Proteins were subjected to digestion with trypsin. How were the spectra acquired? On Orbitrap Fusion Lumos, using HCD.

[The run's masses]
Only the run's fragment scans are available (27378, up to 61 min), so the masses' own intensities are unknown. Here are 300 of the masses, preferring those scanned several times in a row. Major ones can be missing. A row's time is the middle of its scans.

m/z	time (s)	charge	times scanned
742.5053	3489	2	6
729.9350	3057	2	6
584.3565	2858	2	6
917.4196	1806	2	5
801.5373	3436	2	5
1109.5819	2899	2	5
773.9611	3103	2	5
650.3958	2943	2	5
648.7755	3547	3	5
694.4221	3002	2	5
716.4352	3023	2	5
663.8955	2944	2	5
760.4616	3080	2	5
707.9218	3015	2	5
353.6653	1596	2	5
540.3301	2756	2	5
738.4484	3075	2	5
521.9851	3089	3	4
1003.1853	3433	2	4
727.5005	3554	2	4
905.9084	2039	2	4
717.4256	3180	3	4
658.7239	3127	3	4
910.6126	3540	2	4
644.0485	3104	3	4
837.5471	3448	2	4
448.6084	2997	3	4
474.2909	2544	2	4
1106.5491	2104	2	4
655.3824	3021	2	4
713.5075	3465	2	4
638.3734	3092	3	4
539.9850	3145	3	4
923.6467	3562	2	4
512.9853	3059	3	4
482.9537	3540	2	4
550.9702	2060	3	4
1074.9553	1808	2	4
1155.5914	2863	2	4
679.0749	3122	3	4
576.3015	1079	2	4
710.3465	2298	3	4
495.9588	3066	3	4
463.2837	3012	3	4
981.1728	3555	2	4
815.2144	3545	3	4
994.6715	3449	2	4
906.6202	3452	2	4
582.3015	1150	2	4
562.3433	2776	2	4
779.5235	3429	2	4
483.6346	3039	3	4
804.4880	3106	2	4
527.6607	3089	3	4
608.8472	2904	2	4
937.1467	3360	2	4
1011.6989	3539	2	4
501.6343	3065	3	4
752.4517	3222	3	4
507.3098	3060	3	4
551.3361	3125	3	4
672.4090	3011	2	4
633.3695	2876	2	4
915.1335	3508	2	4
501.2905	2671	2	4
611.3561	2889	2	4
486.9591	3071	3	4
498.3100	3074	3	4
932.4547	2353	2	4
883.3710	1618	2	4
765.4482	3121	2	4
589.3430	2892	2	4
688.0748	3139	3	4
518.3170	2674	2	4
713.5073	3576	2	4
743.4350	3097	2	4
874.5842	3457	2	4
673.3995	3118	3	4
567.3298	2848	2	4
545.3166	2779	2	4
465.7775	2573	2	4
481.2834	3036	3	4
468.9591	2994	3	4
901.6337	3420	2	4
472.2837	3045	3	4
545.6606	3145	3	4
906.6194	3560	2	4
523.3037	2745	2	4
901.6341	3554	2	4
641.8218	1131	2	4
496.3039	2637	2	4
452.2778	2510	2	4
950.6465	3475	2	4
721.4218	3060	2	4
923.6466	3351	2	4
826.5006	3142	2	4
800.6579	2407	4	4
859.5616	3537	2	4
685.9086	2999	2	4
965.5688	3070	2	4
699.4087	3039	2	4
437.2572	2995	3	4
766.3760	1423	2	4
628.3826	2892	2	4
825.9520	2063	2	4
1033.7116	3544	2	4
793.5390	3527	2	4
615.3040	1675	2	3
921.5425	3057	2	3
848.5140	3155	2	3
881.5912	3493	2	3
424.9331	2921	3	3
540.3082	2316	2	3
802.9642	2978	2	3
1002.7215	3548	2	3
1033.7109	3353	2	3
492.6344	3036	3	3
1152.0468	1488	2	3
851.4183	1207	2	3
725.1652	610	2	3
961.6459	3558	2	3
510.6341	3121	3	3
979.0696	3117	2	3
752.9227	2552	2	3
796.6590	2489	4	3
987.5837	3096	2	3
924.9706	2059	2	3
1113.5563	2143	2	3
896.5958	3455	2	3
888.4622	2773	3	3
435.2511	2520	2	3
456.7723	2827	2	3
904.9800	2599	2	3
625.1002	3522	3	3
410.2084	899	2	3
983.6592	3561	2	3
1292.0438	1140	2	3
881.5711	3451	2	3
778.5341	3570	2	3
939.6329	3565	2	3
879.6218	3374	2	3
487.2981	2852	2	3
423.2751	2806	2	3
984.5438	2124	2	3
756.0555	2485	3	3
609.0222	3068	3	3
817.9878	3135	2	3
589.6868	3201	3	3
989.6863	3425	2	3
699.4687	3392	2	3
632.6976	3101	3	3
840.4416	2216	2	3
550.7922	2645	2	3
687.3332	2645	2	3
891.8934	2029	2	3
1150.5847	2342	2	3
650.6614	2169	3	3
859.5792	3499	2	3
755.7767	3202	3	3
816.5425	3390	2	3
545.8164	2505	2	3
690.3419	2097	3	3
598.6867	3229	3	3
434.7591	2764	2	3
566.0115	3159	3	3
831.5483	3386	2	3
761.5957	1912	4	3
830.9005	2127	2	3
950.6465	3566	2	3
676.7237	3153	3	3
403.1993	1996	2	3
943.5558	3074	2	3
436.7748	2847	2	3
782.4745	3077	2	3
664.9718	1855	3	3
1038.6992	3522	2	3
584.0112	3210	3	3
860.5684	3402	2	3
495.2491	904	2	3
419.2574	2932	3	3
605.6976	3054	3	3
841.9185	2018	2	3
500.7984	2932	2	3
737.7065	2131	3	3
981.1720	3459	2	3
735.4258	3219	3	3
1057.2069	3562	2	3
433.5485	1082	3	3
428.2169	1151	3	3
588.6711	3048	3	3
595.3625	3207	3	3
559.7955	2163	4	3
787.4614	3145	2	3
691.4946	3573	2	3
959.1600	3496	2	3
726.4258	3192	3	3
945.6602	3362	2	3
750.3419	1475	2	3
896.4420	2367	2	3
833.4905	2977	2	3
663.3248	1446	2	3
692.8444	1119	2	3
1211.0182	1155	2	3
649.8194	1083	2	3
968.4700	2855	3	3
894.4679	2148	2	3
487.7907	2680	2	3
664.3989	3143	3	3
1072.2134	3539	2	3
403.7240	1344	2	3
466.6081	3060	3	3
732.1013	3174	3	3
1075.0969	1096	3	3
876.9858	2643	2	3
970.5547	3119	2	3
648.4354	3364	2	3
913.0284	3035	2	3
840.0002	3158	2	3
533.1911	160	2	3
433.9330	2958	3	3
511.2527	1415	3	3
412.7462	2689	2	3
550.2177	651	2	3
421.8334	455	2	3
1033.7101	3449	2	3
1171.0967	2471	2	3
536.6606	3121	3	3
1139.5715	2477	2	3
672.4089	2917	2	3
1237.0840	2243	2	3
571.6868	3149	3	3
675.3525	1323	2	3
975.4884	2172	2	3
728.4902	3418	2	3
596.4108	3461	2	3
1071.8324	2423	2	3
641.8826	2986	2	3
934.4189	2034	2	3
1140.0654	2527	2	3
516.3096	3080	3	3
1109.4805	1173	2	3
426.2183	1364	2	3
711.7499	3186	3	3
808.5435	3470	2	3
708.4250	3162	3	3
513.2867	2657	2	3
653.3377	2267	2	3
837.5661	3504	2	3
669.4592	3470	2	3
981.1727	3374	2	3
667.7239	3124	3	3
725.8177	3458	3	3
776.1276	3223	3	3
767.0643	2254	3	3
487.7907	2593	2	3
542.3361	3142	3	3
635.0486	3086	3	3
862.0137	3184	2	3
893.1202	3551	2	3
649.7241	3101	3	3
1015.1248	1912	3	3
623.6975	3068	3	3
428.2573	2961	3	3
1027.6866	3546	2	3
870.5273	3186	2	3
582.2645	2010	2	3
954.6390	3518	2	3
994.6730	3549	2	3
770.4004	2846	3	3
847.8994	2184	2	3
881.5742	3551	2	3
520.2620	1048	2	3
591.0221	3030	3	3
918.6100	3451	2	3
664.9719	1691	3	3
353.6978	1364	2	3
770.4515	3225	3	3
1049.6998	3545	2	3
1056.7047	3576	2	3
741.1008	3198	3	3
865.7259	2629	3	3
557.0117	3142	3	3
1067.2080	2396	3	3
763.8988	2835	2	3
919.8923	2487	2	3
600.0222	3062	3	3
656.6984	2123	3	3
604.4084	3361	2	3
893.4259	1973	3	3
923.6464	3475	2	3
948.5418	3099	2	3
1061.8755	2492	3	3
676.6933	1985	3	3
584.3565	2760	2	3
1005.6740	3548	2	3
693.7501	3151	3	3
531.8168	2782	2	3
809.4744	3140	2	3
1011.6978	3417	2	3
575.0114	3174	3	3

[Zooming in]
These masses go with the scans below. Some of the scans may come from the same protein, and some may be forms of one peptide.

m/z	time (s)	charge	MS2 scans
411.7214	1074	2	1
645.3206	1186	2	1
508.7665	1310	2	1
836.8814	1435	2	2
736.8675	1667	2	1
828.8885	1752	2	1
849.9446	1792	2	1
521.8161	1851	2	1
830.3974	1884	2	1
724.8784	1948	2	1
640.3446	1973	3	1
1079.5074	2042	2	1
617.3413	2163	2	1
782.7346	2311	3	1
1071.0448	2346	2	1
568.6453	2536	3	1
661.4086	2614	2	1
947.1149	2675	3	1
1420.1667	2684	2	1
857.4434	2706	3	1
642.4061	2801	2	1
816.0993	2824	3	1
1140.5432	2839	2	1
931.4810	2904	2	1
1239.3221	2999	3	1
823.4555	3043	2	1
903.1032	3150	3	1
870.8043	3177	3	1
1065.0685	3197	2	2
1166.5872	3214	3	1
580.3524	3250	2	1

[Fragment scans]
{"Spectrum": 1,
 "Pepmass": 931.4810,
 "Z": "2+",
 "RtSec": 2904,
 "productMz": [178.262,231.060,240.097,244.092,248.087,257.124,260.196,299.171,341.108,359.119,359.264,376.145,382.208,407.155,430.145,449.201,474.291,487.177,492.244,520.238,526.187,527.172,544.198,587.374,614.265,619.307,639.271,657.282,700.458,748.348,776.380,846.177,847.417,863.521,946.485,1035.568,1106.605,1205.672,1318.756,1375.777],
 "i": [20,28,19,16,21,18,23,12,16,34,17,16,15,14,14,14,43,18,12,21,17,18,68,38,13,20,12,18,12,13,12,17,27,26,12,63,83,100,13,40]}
Assignment: DDQQGIVAGDYIIDVLK
Chance of being right: 0.99
Labelled peaks: b2 (231.06), internal-DQ (244.09), internal-QQ (257.12), y2 (260.20), internal-QGI (299.17), b3-H2O (341.11), b3 (359.12), y3 (359.26), internal-AGDY (407.16), internal-GDYI (449.20), y4 (474.29), b4 (487.18), b5-H2O (526.19), b5-NH3 (527.17), b5 (544.20), y5 (587.37), b6-H2O (639.27), b6 (657.28), y6 (700.46), y7 (863.52), y9 (1035.57), y10 (1106.61), y11 (1205.67), y12 (1318.76), y13 (1375.78)

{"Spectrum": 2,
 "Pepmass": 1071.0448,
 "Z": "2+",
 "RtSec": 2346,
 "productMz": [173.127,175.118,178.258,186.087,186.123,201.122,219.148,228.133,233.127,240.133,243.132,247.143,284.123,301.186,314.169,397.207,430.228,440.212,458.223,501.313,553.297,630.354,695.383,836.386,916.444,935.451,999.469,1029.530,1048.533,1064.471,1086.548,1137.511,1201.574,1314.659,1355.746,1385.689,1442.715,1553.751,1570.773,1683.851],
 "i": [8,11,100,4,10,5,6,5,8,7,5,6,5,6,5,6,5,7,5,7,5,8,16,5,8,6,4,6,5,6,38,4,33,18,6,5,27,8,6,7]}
Assignment: GSLEALQGALN[+0.9840]GLGNDEVQVR
Chance of being right: 0.99
Labelled peaks: internal-SL-CO (173.13), y1 (175.12), internal-QG (186.09), internal-SL (201.12), internal-VQ (228.13), b3-H2O (240.13), internal-LE (243.13), internal-LEA (314.17), a5 (430.23), b5-H2O (440.21), b5 (458.22), y4 (501.31), b6-H2O (553.30), y5 (630.35), y8 (916.44), y9 (1029.53), y10 (1086.55), y11 (1201.57), y12 (1314.66), y13 (1385.69), y14 (1442.72), y15-NH3 (1553.75), y15 (1570.77), y16 (1683.85)

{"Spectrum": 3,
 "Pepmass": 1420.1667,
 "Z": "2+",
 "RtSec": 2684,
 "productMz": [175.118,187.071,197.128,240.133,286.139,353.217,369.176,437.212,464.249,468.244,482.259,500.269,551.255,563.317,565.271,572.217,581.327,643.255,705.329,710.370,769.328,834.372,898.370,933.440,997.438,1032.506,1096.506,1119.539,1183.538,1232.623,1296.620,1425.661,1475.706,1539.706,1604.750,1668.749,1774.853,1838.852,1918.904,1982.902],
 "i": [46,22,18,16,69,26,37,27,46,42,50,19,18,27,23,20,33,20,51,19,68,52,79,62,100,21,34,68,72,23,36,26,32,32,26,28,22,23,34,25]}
Assignment: EGVITVEEGSGLENELSVVEGM[+15.9949]QFDR
Chance of being right: 0.99
Labelled peaks: y1 (175.12), b2 (187.07), b3 (286.14), y3 (437.21), b5-H2O (482.26), b5 (500.27), y4 (565.27), b6-H2O (581.33), y6-CH4SO (705.33), b7-H2O (710.37), y6 (769.33), y7-CH4SO (834.37), y7 (898.37), y8-CH4SO (933.44), y8 (997.44), y9-CH4SO (1032.51), y9 (1096.51), y10-CH4SO (1119.54), y10 (1183.54), y11-CH4SO (1232.62), y11 (1296.62), y12 (1425.66), y13-CH4SO (1475.71), y13 (1539.71), y14-CH4SO (1604.75), y14 (1668.75), y16-CH4SO (1774.85), y16 (1838.85), y18-CH4SO (1918.90), y18 (1982.90)

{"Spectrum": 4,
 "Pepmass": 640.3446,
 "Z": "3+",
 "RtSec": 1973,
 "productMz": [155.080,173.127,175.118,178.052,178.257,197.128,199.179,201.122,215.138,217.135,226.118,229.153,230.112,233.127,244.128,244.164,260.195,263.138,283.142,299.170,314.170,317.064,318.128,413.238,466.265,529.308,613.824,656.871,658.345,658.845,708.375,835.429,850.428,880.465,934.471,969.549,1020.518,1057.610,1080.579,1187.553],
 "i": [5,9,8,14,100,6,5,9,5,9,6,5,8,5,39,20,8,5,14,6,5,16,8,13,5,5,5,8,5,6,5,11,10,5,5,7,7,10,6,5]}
Assignment: MIYAQPGTPGAVVSFKPR
Chance of being right: 0.60
Other contenders: anything else - 0.40
Labelled peaks: y1 (175.12), a2 (217.14), y10^2 (529.31), y13^2 (656.87), y10 (1057.61)

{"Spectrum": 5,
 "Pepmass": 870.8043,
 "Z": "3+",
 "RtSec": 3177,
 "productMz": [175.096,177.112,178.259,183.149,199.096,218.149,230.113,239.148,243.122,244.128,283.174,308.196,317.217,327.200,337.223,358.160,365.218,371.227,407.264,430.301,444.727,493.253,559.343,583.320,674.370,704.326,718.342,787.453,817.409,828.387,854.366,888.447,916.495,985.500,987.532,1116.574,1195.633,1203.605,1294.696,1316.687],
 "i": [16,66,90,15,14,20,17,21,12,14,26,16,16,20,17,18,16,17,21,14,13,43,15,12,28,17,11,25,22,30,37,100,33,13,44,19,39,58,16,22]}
Assignment: AVGDTM[+15.9949]IIAPPLVISEAEIDELVAK
Chance of being right: 0.99
Labelled peaks: y2 (218.15), internal-PPL (308.20), y3 (317.22), internal-EID (358.16), internal-PPLV (407.26), y4 (430.30), y5 (559.34), y6 (674.37), b7 (704.33), y7 (787.45), b8 (817.41), b9 (888.45), y8 (916.50), b10 (985.50), y9 (987.53), y10 (1116.57), b12 (1195.63), y11 (1203.61), b13 (1294.70), y12 (1316.69)

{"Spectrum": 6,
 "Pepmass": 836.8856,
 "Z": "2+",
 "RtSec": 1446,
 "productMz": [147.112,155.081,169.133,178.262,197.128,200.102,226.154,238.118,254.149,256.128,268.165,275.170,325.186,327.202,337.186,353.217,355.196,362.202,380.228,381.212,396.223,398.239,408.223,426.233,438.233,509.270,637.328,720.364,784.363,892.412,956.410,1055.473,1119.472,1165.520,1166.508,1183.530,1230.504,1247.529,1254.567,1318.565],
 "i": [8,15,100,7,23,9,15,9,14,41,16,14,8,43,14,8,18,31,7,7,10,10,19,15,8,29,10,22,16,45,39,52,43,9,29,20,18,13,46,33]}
Assignment: TGPVAQYGDM[+15.9949]QFSGAK
Chance of being right: 0.99
Labelled peaks: y1 (147.11), internal-GP (155.08), internal-PV-CO (169.13), internal-PV (197.13), internal-AQ (200.10), b3-H2O (238.12), internal-GPV (254.15), b3 (256.13), internal-PVA (268.17), y3 (275.17), internal-GPVA (325.19), a4 (327.20), b4-H2O (337.19), b4 (355.20), y4 (362.20), internal-PVAQ (396.22), a5 (398.24), b5-H2O (408.22), b5 (426.23), y5 (509.27), y6 (637.33), y7-CH4SO (720.36), y7 (784.36), y9-CH4SO (892.41), y9 (956.41), y10-CH4SO (1055.47), y10 (1119.47), y11-CH4SO (1183.53), y11-NH3 (1230.50), y11 (1247.53), y12-CH4SO (1254.57), y12 (1318.57)

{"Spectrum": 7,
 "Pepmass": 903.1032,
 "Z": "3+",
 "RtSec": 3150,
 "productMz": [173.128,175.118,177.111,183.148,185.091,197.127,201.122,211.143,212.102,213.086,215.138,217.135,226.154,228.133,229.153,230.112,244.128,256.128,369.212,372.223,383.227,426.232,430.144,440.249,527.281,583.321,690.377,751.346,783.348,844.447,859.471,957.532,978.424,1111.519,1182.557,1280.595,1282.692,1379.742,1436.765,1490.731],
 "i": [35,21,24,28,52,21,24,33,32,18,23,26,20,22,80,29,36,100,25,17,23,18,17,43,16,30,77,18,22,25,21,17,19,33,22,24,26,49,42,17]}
Assignment: TVDAAFIQNLAM[+15.9949]SFASIQSAEYADK
Chance of being right: 0.60
Other contenders: anything else - 0.40
Labelled peaks: a2 (173.13), b2 (201.12), y2-H2O (244.13), y7 (783.35), y10 (1111.52), y11 (1182.56)

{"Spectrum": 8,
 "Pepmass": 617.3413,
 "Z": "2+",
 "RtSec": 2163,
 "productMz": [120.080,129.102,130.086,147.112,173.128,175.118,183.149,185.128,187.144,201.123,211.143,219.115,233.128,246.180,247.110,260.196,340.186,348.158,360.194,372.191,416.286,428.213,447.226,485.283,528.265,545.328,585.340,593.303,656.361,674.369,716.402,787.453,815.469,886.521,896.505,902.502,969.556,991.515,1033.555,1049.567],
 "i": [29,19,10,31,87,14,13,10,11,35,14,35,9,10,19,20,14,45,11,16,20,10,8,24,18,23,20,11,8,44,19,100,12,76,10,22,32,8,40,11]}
Assignment: SLM[+15.9949]VLEEGVIK
Chance of being right: 0.99
Labelled peaks: y1-H2O (129.10), y1-NH3 (130.09), y1 (147.11), a2 (173.13), b2 (201.12), internal-M[+15.9949]V-CO (219.12), internal-M[+15.9949]V (247.11), y2 (260.20), b3 (348.16), internal-LM[+15.9949]V (360.19), y4 (416.29), b4 (447.23), y5 (545.33), precursor-CH4SO^2 (585.34), y6-H2O (656.36), y6 (674.37), y7 (787.45), y8 (886.52), y9-CH4SO (969.56), y9 (1033.56)

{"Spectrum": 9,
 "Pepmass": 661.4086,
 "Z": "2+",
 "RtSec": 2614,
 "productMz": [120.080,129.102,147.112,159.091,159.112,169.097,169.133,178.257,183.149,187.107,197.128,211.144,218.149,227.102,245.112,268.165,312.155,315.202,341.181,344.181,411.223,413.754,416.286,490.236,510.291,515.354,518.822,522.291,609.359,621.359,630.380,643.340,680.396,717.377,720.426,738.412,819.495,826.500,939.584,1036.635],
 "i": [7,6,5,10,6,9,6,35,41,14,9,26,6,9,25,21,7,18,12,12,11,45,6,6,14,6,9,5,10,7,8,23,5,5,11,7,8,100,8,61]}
Assignment: VSVPLPVDVVVAK
Chance of being right: 0.99
Labelled peaks: y1-H2O (129.10), y1 (147.11), a2 (159.11), b2-H2O (169.10), internal-VP-CO (169.13), internal-PL-CO (183.15), b2 (187.11), internal-VP (197.13), internal-PL (211.14), y2 (218.15), b3-H2O (268.17), internal-PVD (312.16), internal-PVDV (411.22), y8^2 (413.75), y4 (416.29), internal-PVDVV (510.29), y5 (515.35), y10^2 (518.82), internal-PLPVD (522.29), internal-PVDVVV (609.36), internal-PLPVDV (621.36), y6 (630.38), y8 (826.50), y9 (939.58), y10 (1036.64)

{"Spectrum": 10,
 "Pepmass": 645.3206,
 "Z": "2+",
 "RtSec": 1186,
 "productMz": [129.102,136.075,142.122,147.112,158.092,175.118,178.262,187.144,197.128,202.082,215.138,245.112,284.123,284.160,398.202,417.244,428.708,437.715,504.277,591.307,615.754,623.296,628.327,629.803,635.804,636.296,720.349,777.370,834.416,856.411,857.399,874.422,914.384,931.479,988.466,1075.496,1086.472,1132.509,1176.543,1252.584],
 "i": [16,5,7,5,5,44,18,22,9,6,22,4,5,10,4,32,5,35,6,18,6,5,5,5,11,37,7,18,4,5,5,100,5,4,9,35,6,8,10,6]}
Assignment: ITSNPGESTLDR
Chance of being right: 0.99
Labelled peaks: y1-NH3 (158.09), y1 (175.12), a2 (187.14), b2-H2O (197.13), internal-SN (202.08), b2 (215.14), internal-PGE (284.12), b3-H2O (284.16), b4-H2O (398.20), y8-H2O^2 (428.71), y8^2 (437.72), y4 (504.28), y5 (591.31), y6 (720.35), y7 (777.37), y8-H2O (856.41), y8-NH3 (857.40), y8 (874.42), y9 (988.47), y10 (1075.50), y11 (1176.54)

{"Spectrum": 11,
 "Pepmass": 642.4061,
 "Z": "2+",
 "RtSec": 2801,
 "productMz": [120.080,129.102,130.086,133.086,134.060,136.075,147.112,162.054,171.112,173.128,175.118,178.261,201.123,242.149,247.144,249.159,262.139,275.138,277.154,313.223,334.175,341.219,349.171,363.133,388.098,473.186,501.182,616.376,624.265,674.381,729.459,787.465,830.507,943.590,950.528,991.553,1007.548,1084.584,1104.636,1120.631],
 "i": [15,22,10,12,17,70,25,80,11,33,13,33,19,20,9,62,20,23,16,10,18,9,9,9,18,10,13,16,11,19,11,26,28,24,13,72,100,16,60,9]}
Assignment: LGAVLTIIGTVAR
Chance of being right: 0.90
Labelled peaks: b2 (171.11), y1 (175.12), b3 (242.15), a4 (313.22), b4 (341.22), y6 (616.38), y7 (729.46), y8 (830.51), y9 (943.59)

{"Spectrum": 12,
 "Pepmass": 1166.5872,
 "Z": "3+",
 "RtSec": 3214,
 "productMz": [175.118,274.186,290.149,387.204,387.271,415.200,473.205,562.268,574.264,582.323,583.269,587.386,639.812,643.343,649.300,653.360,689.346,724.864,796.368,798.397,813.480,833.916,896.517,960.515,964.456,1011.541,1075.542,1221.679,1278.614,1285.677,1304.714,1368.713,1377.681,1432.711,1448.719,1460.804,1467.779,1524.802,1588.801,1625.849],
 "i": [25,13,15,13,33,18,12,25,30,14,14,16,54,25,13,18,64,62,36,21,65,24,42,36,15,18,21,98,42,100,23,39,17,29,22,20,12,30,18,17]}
Assignment: FPM[+15.9949]GISFPAGSGLVAFAAATGVMPLDM[+31.9898]PESILVR
Chance of being right: 0.20
Other contenders: PFM[+15.9949]GISFPAGSGLVAFAAATGVMPLDM[+31.9898]PESILVR - 0.10; FPM[+15.9949]GISFPAGSGLVAFAAATGVM[+31.9898]PLDMPESILVR - 0.10; anything else - 0.60
Labelled peaks (best match): y1 (175.12), y2 (274.19), internal-AFA (290.15), y3 (387.27), internal-PM[+15.9949]GI (415.20), b5 (562.27), y5 (587.39), b6 (649.30), b7 (796.37), y7 (813.48), b9 (964.46), b13 (1278.61), b14 (1377.68), y12 (1432.71), b15 (1448.72), y14 (1588.80)

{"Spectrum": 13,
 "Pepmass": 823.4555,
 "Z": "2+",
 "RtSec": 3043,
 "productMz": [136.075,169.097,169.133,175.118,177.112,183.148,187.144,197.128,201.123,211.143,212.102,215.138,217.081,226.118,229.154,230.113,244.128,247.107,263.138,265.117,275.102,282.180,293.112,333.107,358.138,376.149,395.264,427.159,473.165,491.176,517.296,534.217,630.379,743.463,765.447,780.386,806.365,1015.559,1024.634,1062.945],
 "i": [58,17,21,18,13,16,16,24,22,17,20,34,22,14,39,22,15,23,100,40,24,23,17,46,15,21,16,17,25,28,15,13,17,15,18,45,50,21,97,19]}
Assignment: EYTDLPALLLEQIK
Chance of being right: 0.90
Labelled peaks: imm. Y (136.08), a2 (265.12), b2-H2O (275.10), internal-LPA (282.18), b2 (293.11), b3-H2O (376.15), internal-LPAL (395.26), b4-H2O (491.18), y4 (517.30), y5 (630.38), y6 (743.46), y9 (1024.63)

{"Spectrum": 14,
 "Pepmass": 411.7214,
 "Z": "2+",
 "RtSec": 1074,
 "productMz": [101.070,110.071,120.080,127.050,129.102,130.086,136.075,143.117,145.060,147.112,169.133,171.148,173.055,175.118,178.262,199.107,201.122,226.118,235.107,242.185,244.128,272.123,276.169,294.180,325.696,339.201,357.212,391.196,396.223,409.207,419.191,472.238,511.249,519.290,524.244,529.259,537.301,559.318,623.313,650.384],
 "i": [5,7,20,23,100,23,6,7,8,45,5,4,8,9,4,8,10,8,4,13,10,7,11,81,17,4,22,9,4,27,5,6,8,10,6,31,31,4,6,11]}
Assignment: GDLKDFK
Chance of being right: 0.99
Labelled peaks: imm. F (120.08), y1-H2O (129.10), y1-NH3 (130.09), a2 (145.06), y1 (147.11), b2 (173.06), b4-NH3^2 (199.11), internal-LK (242.19), internal-KD (244.13), y2-H2O (276.17), y2 (294.18), y5^2 (325.70), internal-DLK (357.21), y3-H2O (391.20), b4-H2O (396.22), y3 (409.21), internal-DLKD (472.24), b5-H2O (511.25), y4-H2O (519.29), b5 (529.26), y4 (537.30), y5 (650.38)

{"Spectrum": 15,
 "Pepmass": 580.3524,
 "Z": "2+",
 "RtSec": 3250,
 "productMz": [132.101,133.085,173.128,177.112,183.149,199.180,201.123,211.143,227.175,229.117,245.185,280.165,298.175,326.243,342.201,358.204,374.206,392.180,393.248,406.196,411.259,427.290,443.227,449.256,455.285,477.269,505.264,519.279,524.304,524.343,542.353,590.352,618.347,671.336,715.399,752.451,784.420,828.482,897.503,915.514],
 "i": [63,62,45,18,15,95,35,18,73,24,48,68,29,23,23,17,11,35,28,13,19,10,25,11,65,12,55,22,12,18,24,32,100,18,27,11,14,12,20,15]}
Assignment: LIVEYPLSIL
Chance of being right: 0.99
Labelled peaks: y1 (132.10), internal-LS-CO (173.13), internal-PL-CO (183.15), a2 (199.18), internal-LS (201.12), internal-PL (211.14), b2 (227.18), internal-VE (229.12), y2 (245.19), internal-PLS-H2O (280.17), internal-PLS (298.18), b3 (326.24), internal-IVE (342.20), internal-YPL (374.21), internal-VEY (392.18), internal-PLSI (411.26), y4-H2O (427.29), b4 (455.29), internal-IVEY (505.26), y5-H2O (524.34), y5 (542.35), a5 (590.35), b5 (618.35), b6 (715.40), b7 (828.48), b8-H2O (897.50), b8 (915.51)

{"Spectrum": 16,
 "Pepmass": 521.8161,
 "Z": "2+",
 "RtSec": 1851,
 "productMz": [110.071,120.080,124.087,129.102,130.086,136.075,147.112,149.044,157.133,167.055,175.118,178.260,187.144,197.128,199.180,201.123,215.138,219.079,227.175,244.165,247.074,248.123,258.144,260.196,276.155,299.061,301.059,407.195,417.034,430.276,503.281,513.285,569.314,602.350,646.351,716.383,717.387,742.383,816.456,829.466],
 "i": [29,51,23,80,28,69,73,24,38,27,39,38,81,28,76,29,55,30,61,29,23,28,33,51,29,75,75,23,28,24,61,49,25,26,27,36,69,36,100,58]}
Assignment: ILVATDIAAR
Chance of being right: 0.99
Labelled peaks: y1 (175.12), a2 (199.18), b2 (227.18), y4 (430.28), y6 (646.35), y7 (717.39), y8 (816.46)

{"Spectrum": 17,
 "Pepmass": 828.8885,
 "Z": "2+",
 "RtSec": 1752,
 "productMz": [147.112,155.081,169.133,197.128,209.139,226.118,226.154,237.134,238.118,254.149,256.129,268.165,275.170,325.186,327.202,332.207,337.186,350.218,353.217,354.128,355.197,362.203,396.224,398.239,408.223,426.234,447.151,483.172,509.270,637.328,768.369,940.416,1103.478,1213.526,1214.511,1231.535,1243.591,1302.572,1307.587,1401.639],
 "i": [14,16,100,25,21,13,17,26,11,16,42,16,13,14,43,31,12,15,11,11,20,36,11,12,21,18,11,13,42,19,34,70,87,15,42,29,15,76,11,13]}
Against scan 6, the neutral mass is about 15.99 Da lighter. Shared peaks include that scan's b3, b4, b5, y1, y3, y4, y5 and y6. Shifted by that mass: scan 6's y7 to 768.37, y9 to 940.42, y10 to 1103.48, y11 to 1231.54, y12 to 1302.57.
Assignment: TGPVAQYGDMQFSGAK
Chance of being right: 0.99
Labelled peaks: y1 (147.11), internal-GP (155.08), internal-PV-CO (169.13), internal-PV (197.13), b3-H2O (238.12), internal-GPV (254.15), b3 (256.13), internal-PVA (268.17), y3 (275.17), internal-GPVA (325.19), a4 (327.20), b4-H2O (337.19), b4 (355.20), y4 (362.20), internal-PVAQ (396.22), a5 (398.24), b5-H2O (408.22), b5 (426.23), y5 (509.27), y6 (637.33), y7 (768.37), y9 (940.42), y10 (1103.48), y11-H2O (1213.53), y11-NH3 (1214.51), y11 (1231.54), y12 (1302.57), y13 (1401.64)

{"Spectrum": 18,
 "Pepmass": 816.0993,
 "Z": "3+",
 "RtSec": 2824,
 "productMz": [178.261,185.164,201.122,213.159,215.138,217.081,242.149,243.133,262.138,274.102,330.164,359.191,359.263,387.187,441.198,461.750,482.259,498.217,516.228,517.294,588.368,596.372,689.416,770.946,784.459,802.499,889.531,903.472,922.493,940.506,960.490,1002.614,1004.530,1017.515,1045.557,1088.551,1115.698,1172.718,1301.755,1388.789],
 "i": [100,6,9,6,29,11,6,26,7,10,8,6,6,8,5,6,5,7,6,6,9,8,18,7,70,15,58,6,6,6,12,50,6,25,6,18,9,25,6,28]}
Assignment: VLAQAIADSAAFSIAGGGDTLAAIDK
Chance of being right: 0.90
Labelled peaks: a2 (185.16), b2 (213.16), y2 (262.14), y5 (517.29), b6 (596.37), y9 (903.47), b10-H2O (922.49), b10 (940.51), y10 (960.49), y11 (1017.52), y12 (1088.55)
Likely interfering peptide: IESEGLLSLTTQLVK/2 at m/z 815.97, with b2 (243.13), b3 (330.16), y3 (359.26), b5 (516.23), y5 (588.37), y6 (689.42), y7 (802.50), y8 (889.53), y9 (1002.61), y10 (1115.70), y11 (1172.72), y12 (1301.76), y13 (1388.79)

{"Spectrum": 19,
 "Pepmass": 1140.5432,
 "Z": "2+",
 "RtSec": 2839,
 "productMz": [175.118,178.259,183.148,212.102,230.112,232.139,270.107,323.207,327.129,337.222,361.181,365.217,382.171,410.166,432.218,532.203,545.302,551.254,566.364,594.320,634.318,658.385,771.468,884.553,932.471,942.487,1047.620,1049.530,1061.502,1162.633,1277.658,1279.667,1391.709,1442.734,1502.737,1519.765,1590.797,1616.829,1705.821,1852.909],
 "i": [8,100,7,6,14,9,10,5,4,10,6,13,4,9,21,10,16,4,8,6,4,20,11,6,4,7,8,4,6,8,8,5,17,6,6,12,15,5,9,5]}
Assignment: TGPGDFDAQNDDYLILLAEGR
Chance of being right: 0.99
Labelled peaks: y1 (175.12), internal-GPG (212.10), y2 (232.14), internal-PGD (270.11), internal-GPGD (327.13), y3 (361.18), b5-H2O (410.17), y4 (432.22), internal-PGDFD (532.20), y5 (545.30), y6 (658.39), y7 (771.47), y8 (884.55), y9 (1047.62), y19^2 (1061.50), y10 (1162.63), y11 (1277.66), y12 (1391.71), y13-NH3 (1502.74), y13 (1519.77), y14 (1590.80), y15 (1705.82), y16 (1852.91)

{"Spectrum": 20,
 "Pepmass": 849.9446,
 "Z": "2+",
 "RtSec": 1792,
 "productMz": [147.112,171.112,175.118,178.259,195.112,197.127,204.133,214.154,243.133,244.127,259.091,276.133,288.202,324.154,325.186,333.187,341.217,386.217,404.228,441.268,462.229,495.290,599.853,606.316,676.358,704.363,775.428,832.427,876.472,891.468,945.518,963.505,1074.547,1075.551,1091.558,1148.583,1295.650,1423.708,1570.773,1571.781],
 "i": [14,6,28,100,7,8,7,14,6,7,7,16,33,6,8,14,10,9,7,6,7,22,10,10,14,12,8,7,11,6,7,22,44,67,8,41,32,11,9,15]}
Assignment: KFQFGQSTVTLETGR
Chance of being right: 0.99
Labelled peaks: y1 (175.12), internal-LE (243.13), internal-FQ (276.13), y3 (333.19), b3-H2O (386.22), b3 (404.23), y4 (462.23), y6 (676.36), y7 (775.43), y8 (876.47), y9 (963.51), y10 (1091.56), y11 (1148.58), y12 (1295.65), y13 (1423.71), y14 (1570.77), y14+i (1571.78)

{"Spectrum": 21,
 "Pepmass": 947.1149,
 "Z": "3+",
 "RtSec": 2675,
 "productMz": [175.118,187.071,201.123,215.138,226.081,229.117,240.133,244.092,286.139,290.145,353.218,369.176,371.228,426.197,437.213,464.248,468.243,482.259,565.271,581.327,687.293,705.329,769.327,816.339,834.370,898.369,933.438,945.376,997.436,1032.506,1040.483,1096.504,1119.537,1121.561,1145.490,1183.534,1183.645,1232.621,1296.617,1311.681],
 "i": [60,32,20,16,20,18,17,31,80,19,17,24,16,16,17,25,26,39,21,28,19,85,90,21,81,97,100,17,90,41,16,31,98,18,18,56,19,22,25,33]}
The same neutral mass as scan 3, at another charge and at about the same time. Shared peaks include that scan's y3, y4, y6, y7, y8, y9, y10 and y11.
Assignment: EGVITVEEGSGLENELSVVEGM[+15.9949]QFDR
Chance of being right: 0.90
Labelled peaks: y1 (175.12), b2 (187.07), internal-TV (201.12), internal-IT (215.14), internal-EN-H2O (226.08), internal-VE (229.12), internal-EN (244.09), b3 (286.14), y2 (290.15), internal-GVIT (371.23), y3 (437.21), b5-H2O (482.26), y4 (565.27), b6-H2O (581.33), y6-CH4SO (705.33), y6 (769.33), y7-CH4SO (834.37), y7 (898.37), y8-CH4SO (933.44), y8 (997.44), y9-CH4SO (1032.51), b11-H2O (1040.48), y9 (1096.50), y10-CH4SO (1119.54), y10 (1183.53), y11-CH4SO (1232.62), y11 (1296.62)

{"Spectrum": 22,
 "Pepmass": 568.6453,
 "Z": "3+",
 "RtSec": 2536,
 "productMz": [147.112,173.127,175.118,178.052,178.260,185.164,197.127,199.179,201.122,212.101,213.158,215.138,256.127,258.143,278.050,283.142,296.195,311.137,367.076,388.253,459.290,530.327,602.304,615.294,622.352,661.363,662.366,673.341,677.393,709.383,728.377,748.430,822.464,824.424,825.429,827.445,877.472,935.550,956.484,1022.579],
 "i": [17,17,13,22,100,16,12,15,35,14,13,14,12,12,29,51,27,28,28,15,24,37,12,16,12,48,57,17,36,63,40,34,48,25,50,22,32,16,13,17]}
Assignment: LKDEELVEAFAALQK
Chance of being right: 0.99
Labelled peaks: y1 (147.11), y2-NH3 (258.14), y3 (388.25), y4 (459.29), y5 (530.33), b5 (615.29), y6 (677.39), b6 (728.38), y7 (748.43), b7 (827.45), y8 (877.47), b8 (956.48)

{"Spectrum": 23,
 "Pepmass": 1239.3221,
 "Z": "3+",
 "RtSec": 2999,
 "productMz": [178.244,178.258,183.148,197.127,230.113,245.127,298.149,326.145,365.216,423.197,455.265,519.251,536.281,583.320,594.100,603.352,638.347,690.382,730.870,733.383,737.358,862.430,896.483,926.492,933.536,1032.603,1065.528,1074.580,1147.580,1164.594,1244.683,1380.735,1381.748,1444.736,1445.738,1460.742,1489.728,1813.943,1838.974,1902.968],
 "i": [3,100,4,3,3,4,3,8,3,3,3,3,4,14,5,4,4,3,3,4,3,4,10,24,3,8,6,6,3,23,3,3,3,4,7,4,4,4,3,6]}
Assignment: ITVNADHSLNVPNNPIIPFIEGDGIGVDISPVM[+15.9949]IK as its M+1 isotope
Chance of being right: 0.60
Other contenders: anything else - 0.40
Labelled peaks: b2-H2O (197.13), y5 (603.35), y6 (690.38), b10 (1065.53), y10 (1074.58), b11 (1164.59), y12 (1244.68), b14 (1489.73), y18-CH4SO (1838.97), y18 (1902.97)

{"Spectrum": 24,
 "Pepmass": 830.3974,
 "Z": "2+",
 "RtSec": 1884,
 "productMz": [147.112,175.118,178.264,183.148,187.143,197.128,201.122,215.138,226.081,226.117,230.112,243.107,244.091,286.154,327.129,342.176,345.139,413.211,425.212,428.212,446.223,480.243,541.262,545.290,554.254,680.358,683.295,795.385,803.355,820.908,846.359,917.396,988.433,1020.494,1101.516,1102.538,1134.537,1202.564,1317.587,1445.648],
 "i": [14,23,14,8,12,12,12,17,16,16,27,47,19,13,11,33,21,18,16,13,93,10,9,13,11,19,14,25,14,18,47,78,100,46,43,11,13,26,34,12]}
Assignment: LTQDTLAAYEESYR
Chance of being right: 0.99
Labelled peaks: y1 (175.12), a2 (187.14), b2-H2O (197.13), b2 (215.14), internal-TQ (230.11), internal-QD (244.09), internal-TQD-H2O (327.13), internal-TQD (345.14), y3 (425.21), b5-H2O (541.26), y4 (554.25), y5 (683.30), y6 (846.36), y7 (917.40), y8 (988.43), y9 (1101.52), y10 (1202.56), y11 (1317.59), y12 (1445.65)
Likely interfering peptide: NQVALNPQNTVFDAK/2 at m/z 829.93, with y1 (147.11), b2 (243.11), b3 (342.18), b4 (413.21), y4 (480.24), y6 (680.36)

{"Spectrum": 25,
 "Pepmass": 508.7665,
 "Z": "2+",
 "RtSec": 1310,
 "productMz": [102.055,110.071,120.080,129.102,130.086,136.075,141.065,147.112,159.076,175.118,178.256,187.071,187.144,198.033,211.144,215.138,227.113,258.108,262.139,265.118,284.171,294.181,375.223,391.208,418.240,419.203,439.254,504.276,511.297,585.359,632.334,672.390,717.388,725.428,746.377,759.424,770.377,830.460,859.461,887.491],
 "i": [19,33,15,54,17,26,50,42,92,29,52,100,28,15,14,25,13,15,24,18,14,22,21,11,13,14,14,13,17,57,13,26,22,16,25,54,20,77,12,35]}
Assignment: GEASSPLIDK
Chance of being right: 0.99
Labelled peaks: imm. E (102.06), y1-H2O (129.10), y1-NH3 (130.09), y1 (147.11), a2 (159.08), b2 (187.07), internal-PL (211.14), b3 (258.11), y2 (262.14), y3 (375.22), internal-PLID (439.25), y5 (585.36), y6 (672.39), y7 (759.42), y8 (830.46)

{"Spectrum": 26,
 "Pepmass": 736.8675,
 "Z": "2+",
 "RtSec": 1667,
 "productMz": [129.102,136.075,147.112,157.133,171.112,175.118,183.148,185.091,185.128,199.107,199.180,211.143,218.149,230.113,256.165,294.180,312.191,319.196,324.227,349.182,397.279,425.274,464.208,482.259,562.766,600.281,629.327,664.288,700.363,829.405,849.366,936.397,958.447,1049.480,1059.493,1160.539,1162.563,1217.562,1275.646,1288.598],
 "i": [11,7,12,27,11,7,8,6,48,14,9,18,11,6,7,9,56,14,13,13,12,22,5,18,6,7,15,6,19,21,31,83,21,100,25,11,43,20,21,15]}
Assignment: LAAGTTEEAFYTAK
Chance of being right: 0.99
Labelled peaks: y1-H2O (129.10), imm. Y (136.08), y1 (147.11), a2 (157.13), b2 (185.13), y2 (218.15), internal-AGT (230.11), b3 (256.17), y3 (319.20), y4 (482.26), y11-H2O^2 (600.28), y5 (629.33), y6 (700.36), y7 (829.41), y8 (958.45), y9 (1059.49), y10 (1160.54), y11 (1217.56), y12 (1288.60)
Likely interfering peptide: TPLIISGQAEDSSR/2 at m/z 737.38, with y1 (175.12), b2 (199.11), b3 (312.19), y3 (349.18), b4 (425.27), y4 (464.21), y6 (664.29), y8 (849.37), y9 (936.40), y10 (1049.48), y11 (1162.56), y12 (1275.65)

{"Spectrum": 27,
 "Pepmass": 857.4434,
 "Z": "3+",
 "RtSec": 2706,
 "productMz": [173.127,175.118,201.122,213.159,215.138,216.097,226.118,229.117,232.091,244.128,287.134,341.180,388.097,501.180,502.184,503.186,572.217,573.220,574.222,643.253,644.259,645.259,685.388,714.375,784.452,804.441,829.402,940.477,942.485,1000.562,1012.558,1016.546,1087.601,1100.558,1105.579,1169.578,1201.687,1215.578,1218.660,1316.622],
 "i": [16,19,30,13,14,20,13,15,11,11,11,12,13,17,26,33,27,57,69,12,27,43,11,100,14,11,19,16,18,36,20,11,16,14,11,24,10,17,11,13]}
Assignment: TNLDKLVIDLETN[+0.9840]GTLDPEEAIR
Chance of being right: 0.99
Labelled peaks: y1 (175.12), b2 (216.10), b6 (685.39), y6 (714.38), b7 (784.45), y7 (829.40), y8 (942.49), b9 (1012.56), y10 (1100.56), y11 (1215.58), y12 (1316.62)

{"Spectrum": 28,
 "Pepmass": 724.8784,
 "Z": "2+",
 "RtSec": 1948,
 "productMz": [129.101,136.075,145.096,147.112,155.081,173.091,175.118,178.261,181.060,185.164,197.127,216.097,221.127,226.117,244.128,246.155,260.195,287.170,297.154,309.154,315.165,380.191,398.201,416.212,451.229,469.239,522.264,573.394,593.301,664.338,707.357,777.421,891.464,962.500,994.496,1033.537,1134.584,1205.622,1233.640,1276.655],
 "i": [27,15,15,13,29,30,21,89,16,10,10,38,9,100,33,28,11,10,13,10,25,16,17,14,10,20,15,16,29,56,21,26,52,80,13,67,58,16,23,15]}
Assignment: ATAATAANLAAFEAR
Chance of being right: 0.99
Labelled peaks: a2 (145.10), b2-H2O (155.08), b2 (173.09), y1 (175.12), b3-H2O (226.12), b3 (244.13), y2 (246.16), a4 (287.17), b4-H2O (297.15), b4 (315.17), b5-H2O (398.20), b5 (416.21), b6-H2O (469.24), y4 (522.26), y5 (593.30), y6 (664.34), y7 (777.42), y8 (891.46), y9 (962.50), y10 (1033.54), y11 (1134.58), y12 (1205.62), y13 (1276.66)

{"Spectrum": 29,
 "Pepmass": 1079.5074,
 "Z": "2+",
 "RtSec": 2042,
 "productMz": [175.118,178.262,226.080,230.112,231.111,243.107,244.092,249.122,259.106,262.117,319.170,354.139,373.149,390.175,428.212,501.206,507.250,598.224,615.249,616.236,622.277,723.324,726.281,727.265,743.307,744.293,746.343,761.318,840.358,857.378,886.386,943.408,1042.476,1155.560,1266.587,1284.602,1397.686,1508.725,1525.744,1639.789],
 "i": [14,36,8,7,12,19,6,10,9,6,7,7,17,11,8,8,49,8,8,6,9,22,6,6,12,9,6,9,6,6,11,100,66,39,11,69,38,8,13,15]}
Assignment: EFNQNQIEIVGYTDSTGSR
Chance of being right: 0.99
Labelled peaks: y1 (175.12), internal-NQ (243.11), a2 (249.12), b2-H2O (259.11), internal-FN (262.12), y3 (319.17), b3-H2O (373.15), internal-FNQ (390.18), b4-H2O (501.21), y5 (507.25), b5-H2O (615.25), b5-NH3 (616.24), y6 (622.28), y7 (723.32), b6-H2O (743.31), b6-NH3 (744.29), b6 (761.32), b7-NH3 (857.38), y8 (886.39), y9 (943.41), y10 (1042.48), y11 (1155.56), y12-H2O (1266.59), y12 (1284.60), y13 (1397.69), y14-NH3 (1508.73), y14 (1525.74), y15 (1639.79)

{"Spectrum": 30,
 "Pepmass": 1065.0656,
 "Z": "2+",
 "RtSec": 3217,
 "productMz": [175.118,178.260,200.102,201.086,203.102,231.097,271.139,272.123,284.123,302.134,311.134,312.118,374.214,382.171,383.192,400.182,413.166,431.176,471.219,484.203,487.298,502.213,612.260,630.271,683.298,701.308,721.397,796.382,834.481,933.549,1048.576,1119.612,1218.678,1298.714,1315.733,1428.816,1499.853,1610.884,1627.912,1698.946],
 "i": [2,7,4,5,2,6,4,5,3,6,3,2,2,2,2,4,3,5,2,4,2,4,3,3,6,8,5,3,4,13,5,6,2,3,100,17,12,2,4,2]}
Assignment: TEAEAQALPVADVLSFLQAR
Chance of being right: 0.99
Labelled peaks: y1 (175.12), internal-AQ (200.10), internal-EA (201.09), a2 (203.10), b2 (231.10), internal-AQA (271.14), internal-AEA (272.12), b3-H2O (284.12), b3 (302.13), y3 (374.21), internal-PVAD (383.19), internal-AEAQ (400.18), b4-H2O (413.17), b4 (431.18), b5-H2O (484.20), y4 (487.30), b5 (502.21), b6-H2O (612.26), b6 (630.27), b7-H2O (683.30), b7 (701.31), y6 (721.40), b8-H2O (796.38), y7 (834.48), y8 (933.55), y9 (1048.58), y10 (1119.61), y11 (1218.68), y12-NH3 (1298.71), y12 (1315.73), y13 (1428.82), y14 (1499.85), y15-NH3 (1610.88), y15 (1627.91), y16 (1698.95)

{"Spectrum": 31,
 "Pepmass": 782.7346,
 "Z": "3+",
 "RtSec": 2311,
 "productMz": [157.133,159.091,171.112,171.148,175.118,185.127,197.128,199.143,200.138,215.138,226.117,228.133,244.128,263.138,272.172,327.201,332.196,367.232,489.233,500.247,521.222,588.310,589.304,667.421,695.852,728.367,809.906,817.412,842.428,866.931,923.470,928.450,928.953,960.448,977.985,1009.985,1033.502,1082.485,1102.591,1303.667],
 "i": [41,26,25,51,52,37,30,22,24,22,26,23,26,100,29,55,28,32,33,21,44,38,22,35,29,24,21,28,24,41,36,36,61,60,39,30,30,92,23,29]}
Assignment: VVQVGDEVEVM[+15.9949]VLDIDEERR as its M+1 isotope
Chance of being right: 0.90
Labelled peaks: a2 (171.15), y1 (175.12), b2 (199.14), b3 (327.20), y4 (589.30), y11^2 (695.85), y13^2 (809.91), y6 (817.41), y16-CH4SO^2 (928.45), y16-CH4SO^2+i (928.95), y16^2 (960.45), y17-CH4SO^2 (977.99), y17^2 (1009.99)

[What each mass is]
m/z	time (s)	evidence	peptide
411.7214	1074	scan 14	GDLKDFK
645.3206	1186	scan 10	ITSNPGESTLDR
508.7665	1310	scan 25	GEASSPLIDK
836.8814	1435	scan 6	TGPVAQYGDM[+15.9949]QFSGAK
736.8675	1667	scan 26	LAAGTTEEAFYTAK
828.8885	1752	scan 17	TGPVAQYGDMQFSGAK
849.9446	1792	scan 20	KFQFGQSTVTLETGR
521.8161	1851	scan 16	ILVATDIAAR
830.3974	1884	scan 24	LTQDTLAAYEESYR
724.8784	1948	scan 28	ATAATAANLAAFEAR
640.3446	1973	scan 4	MIYAQPGTPGAVVSFKPR (uncertain)
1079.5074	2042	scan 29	EFNQNQIEIVGYTDSTGSR
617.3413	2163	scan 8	SLM[+15.9949]VLEEGVIK
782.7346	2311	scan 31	VVQVGDEVEVM[+15.9949]VLDIDEERR as its M+1 isotope
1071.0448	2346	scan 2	GSLEALQGALN[+0.9840]GLGNDEVQVR
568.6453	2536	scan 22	LKDEELVEAFAALQK
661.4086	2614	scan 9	VSVPLPVDVVVAK
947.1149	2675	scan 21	EGVITVEEGSGLENELSVVEGM[+15.9949]QFDR
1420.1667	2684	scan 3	EGVITVEEGSGLENELSVVEGM[+15.9949]QFDR
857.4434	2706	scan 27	TNLDKLVIDLETN[+0.9840]GTLDPEEAIR
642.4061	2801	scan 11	LGAVLTIIGTVAR
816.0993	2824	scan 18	VLAQAIADSAAFSIAGGGDTLAAIDK
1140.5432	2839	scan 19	TGPGDFDAQNDDYLILLAEGR
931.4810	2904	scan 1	DDQQGIVAGDYIIDVLK
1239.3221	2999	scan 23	ITVNADHSLNVPNNPIIPFIEGDGIGVDISPVM[+15.9949]IK as its M+1 isotope (uncertain)
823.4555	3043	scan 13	EYTDLPALLLEQIK
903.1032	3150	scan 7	TVDAAFIQNLAM[+15.9949]SFASIQSAEYADK (uncertain)
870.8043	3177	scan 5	AVGDTM[+15.9949]IIAPPLVISEAEIDELVAK
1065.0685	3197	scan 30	TEAEAQALPVADVLSFLQAR
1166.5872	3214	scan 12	FPM[+15.9949]GISFPAGSGLVAFAAATGVMPLDM[+31.9898]PESILVR (only a guess)
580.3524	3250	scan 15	LIVEYPLSIL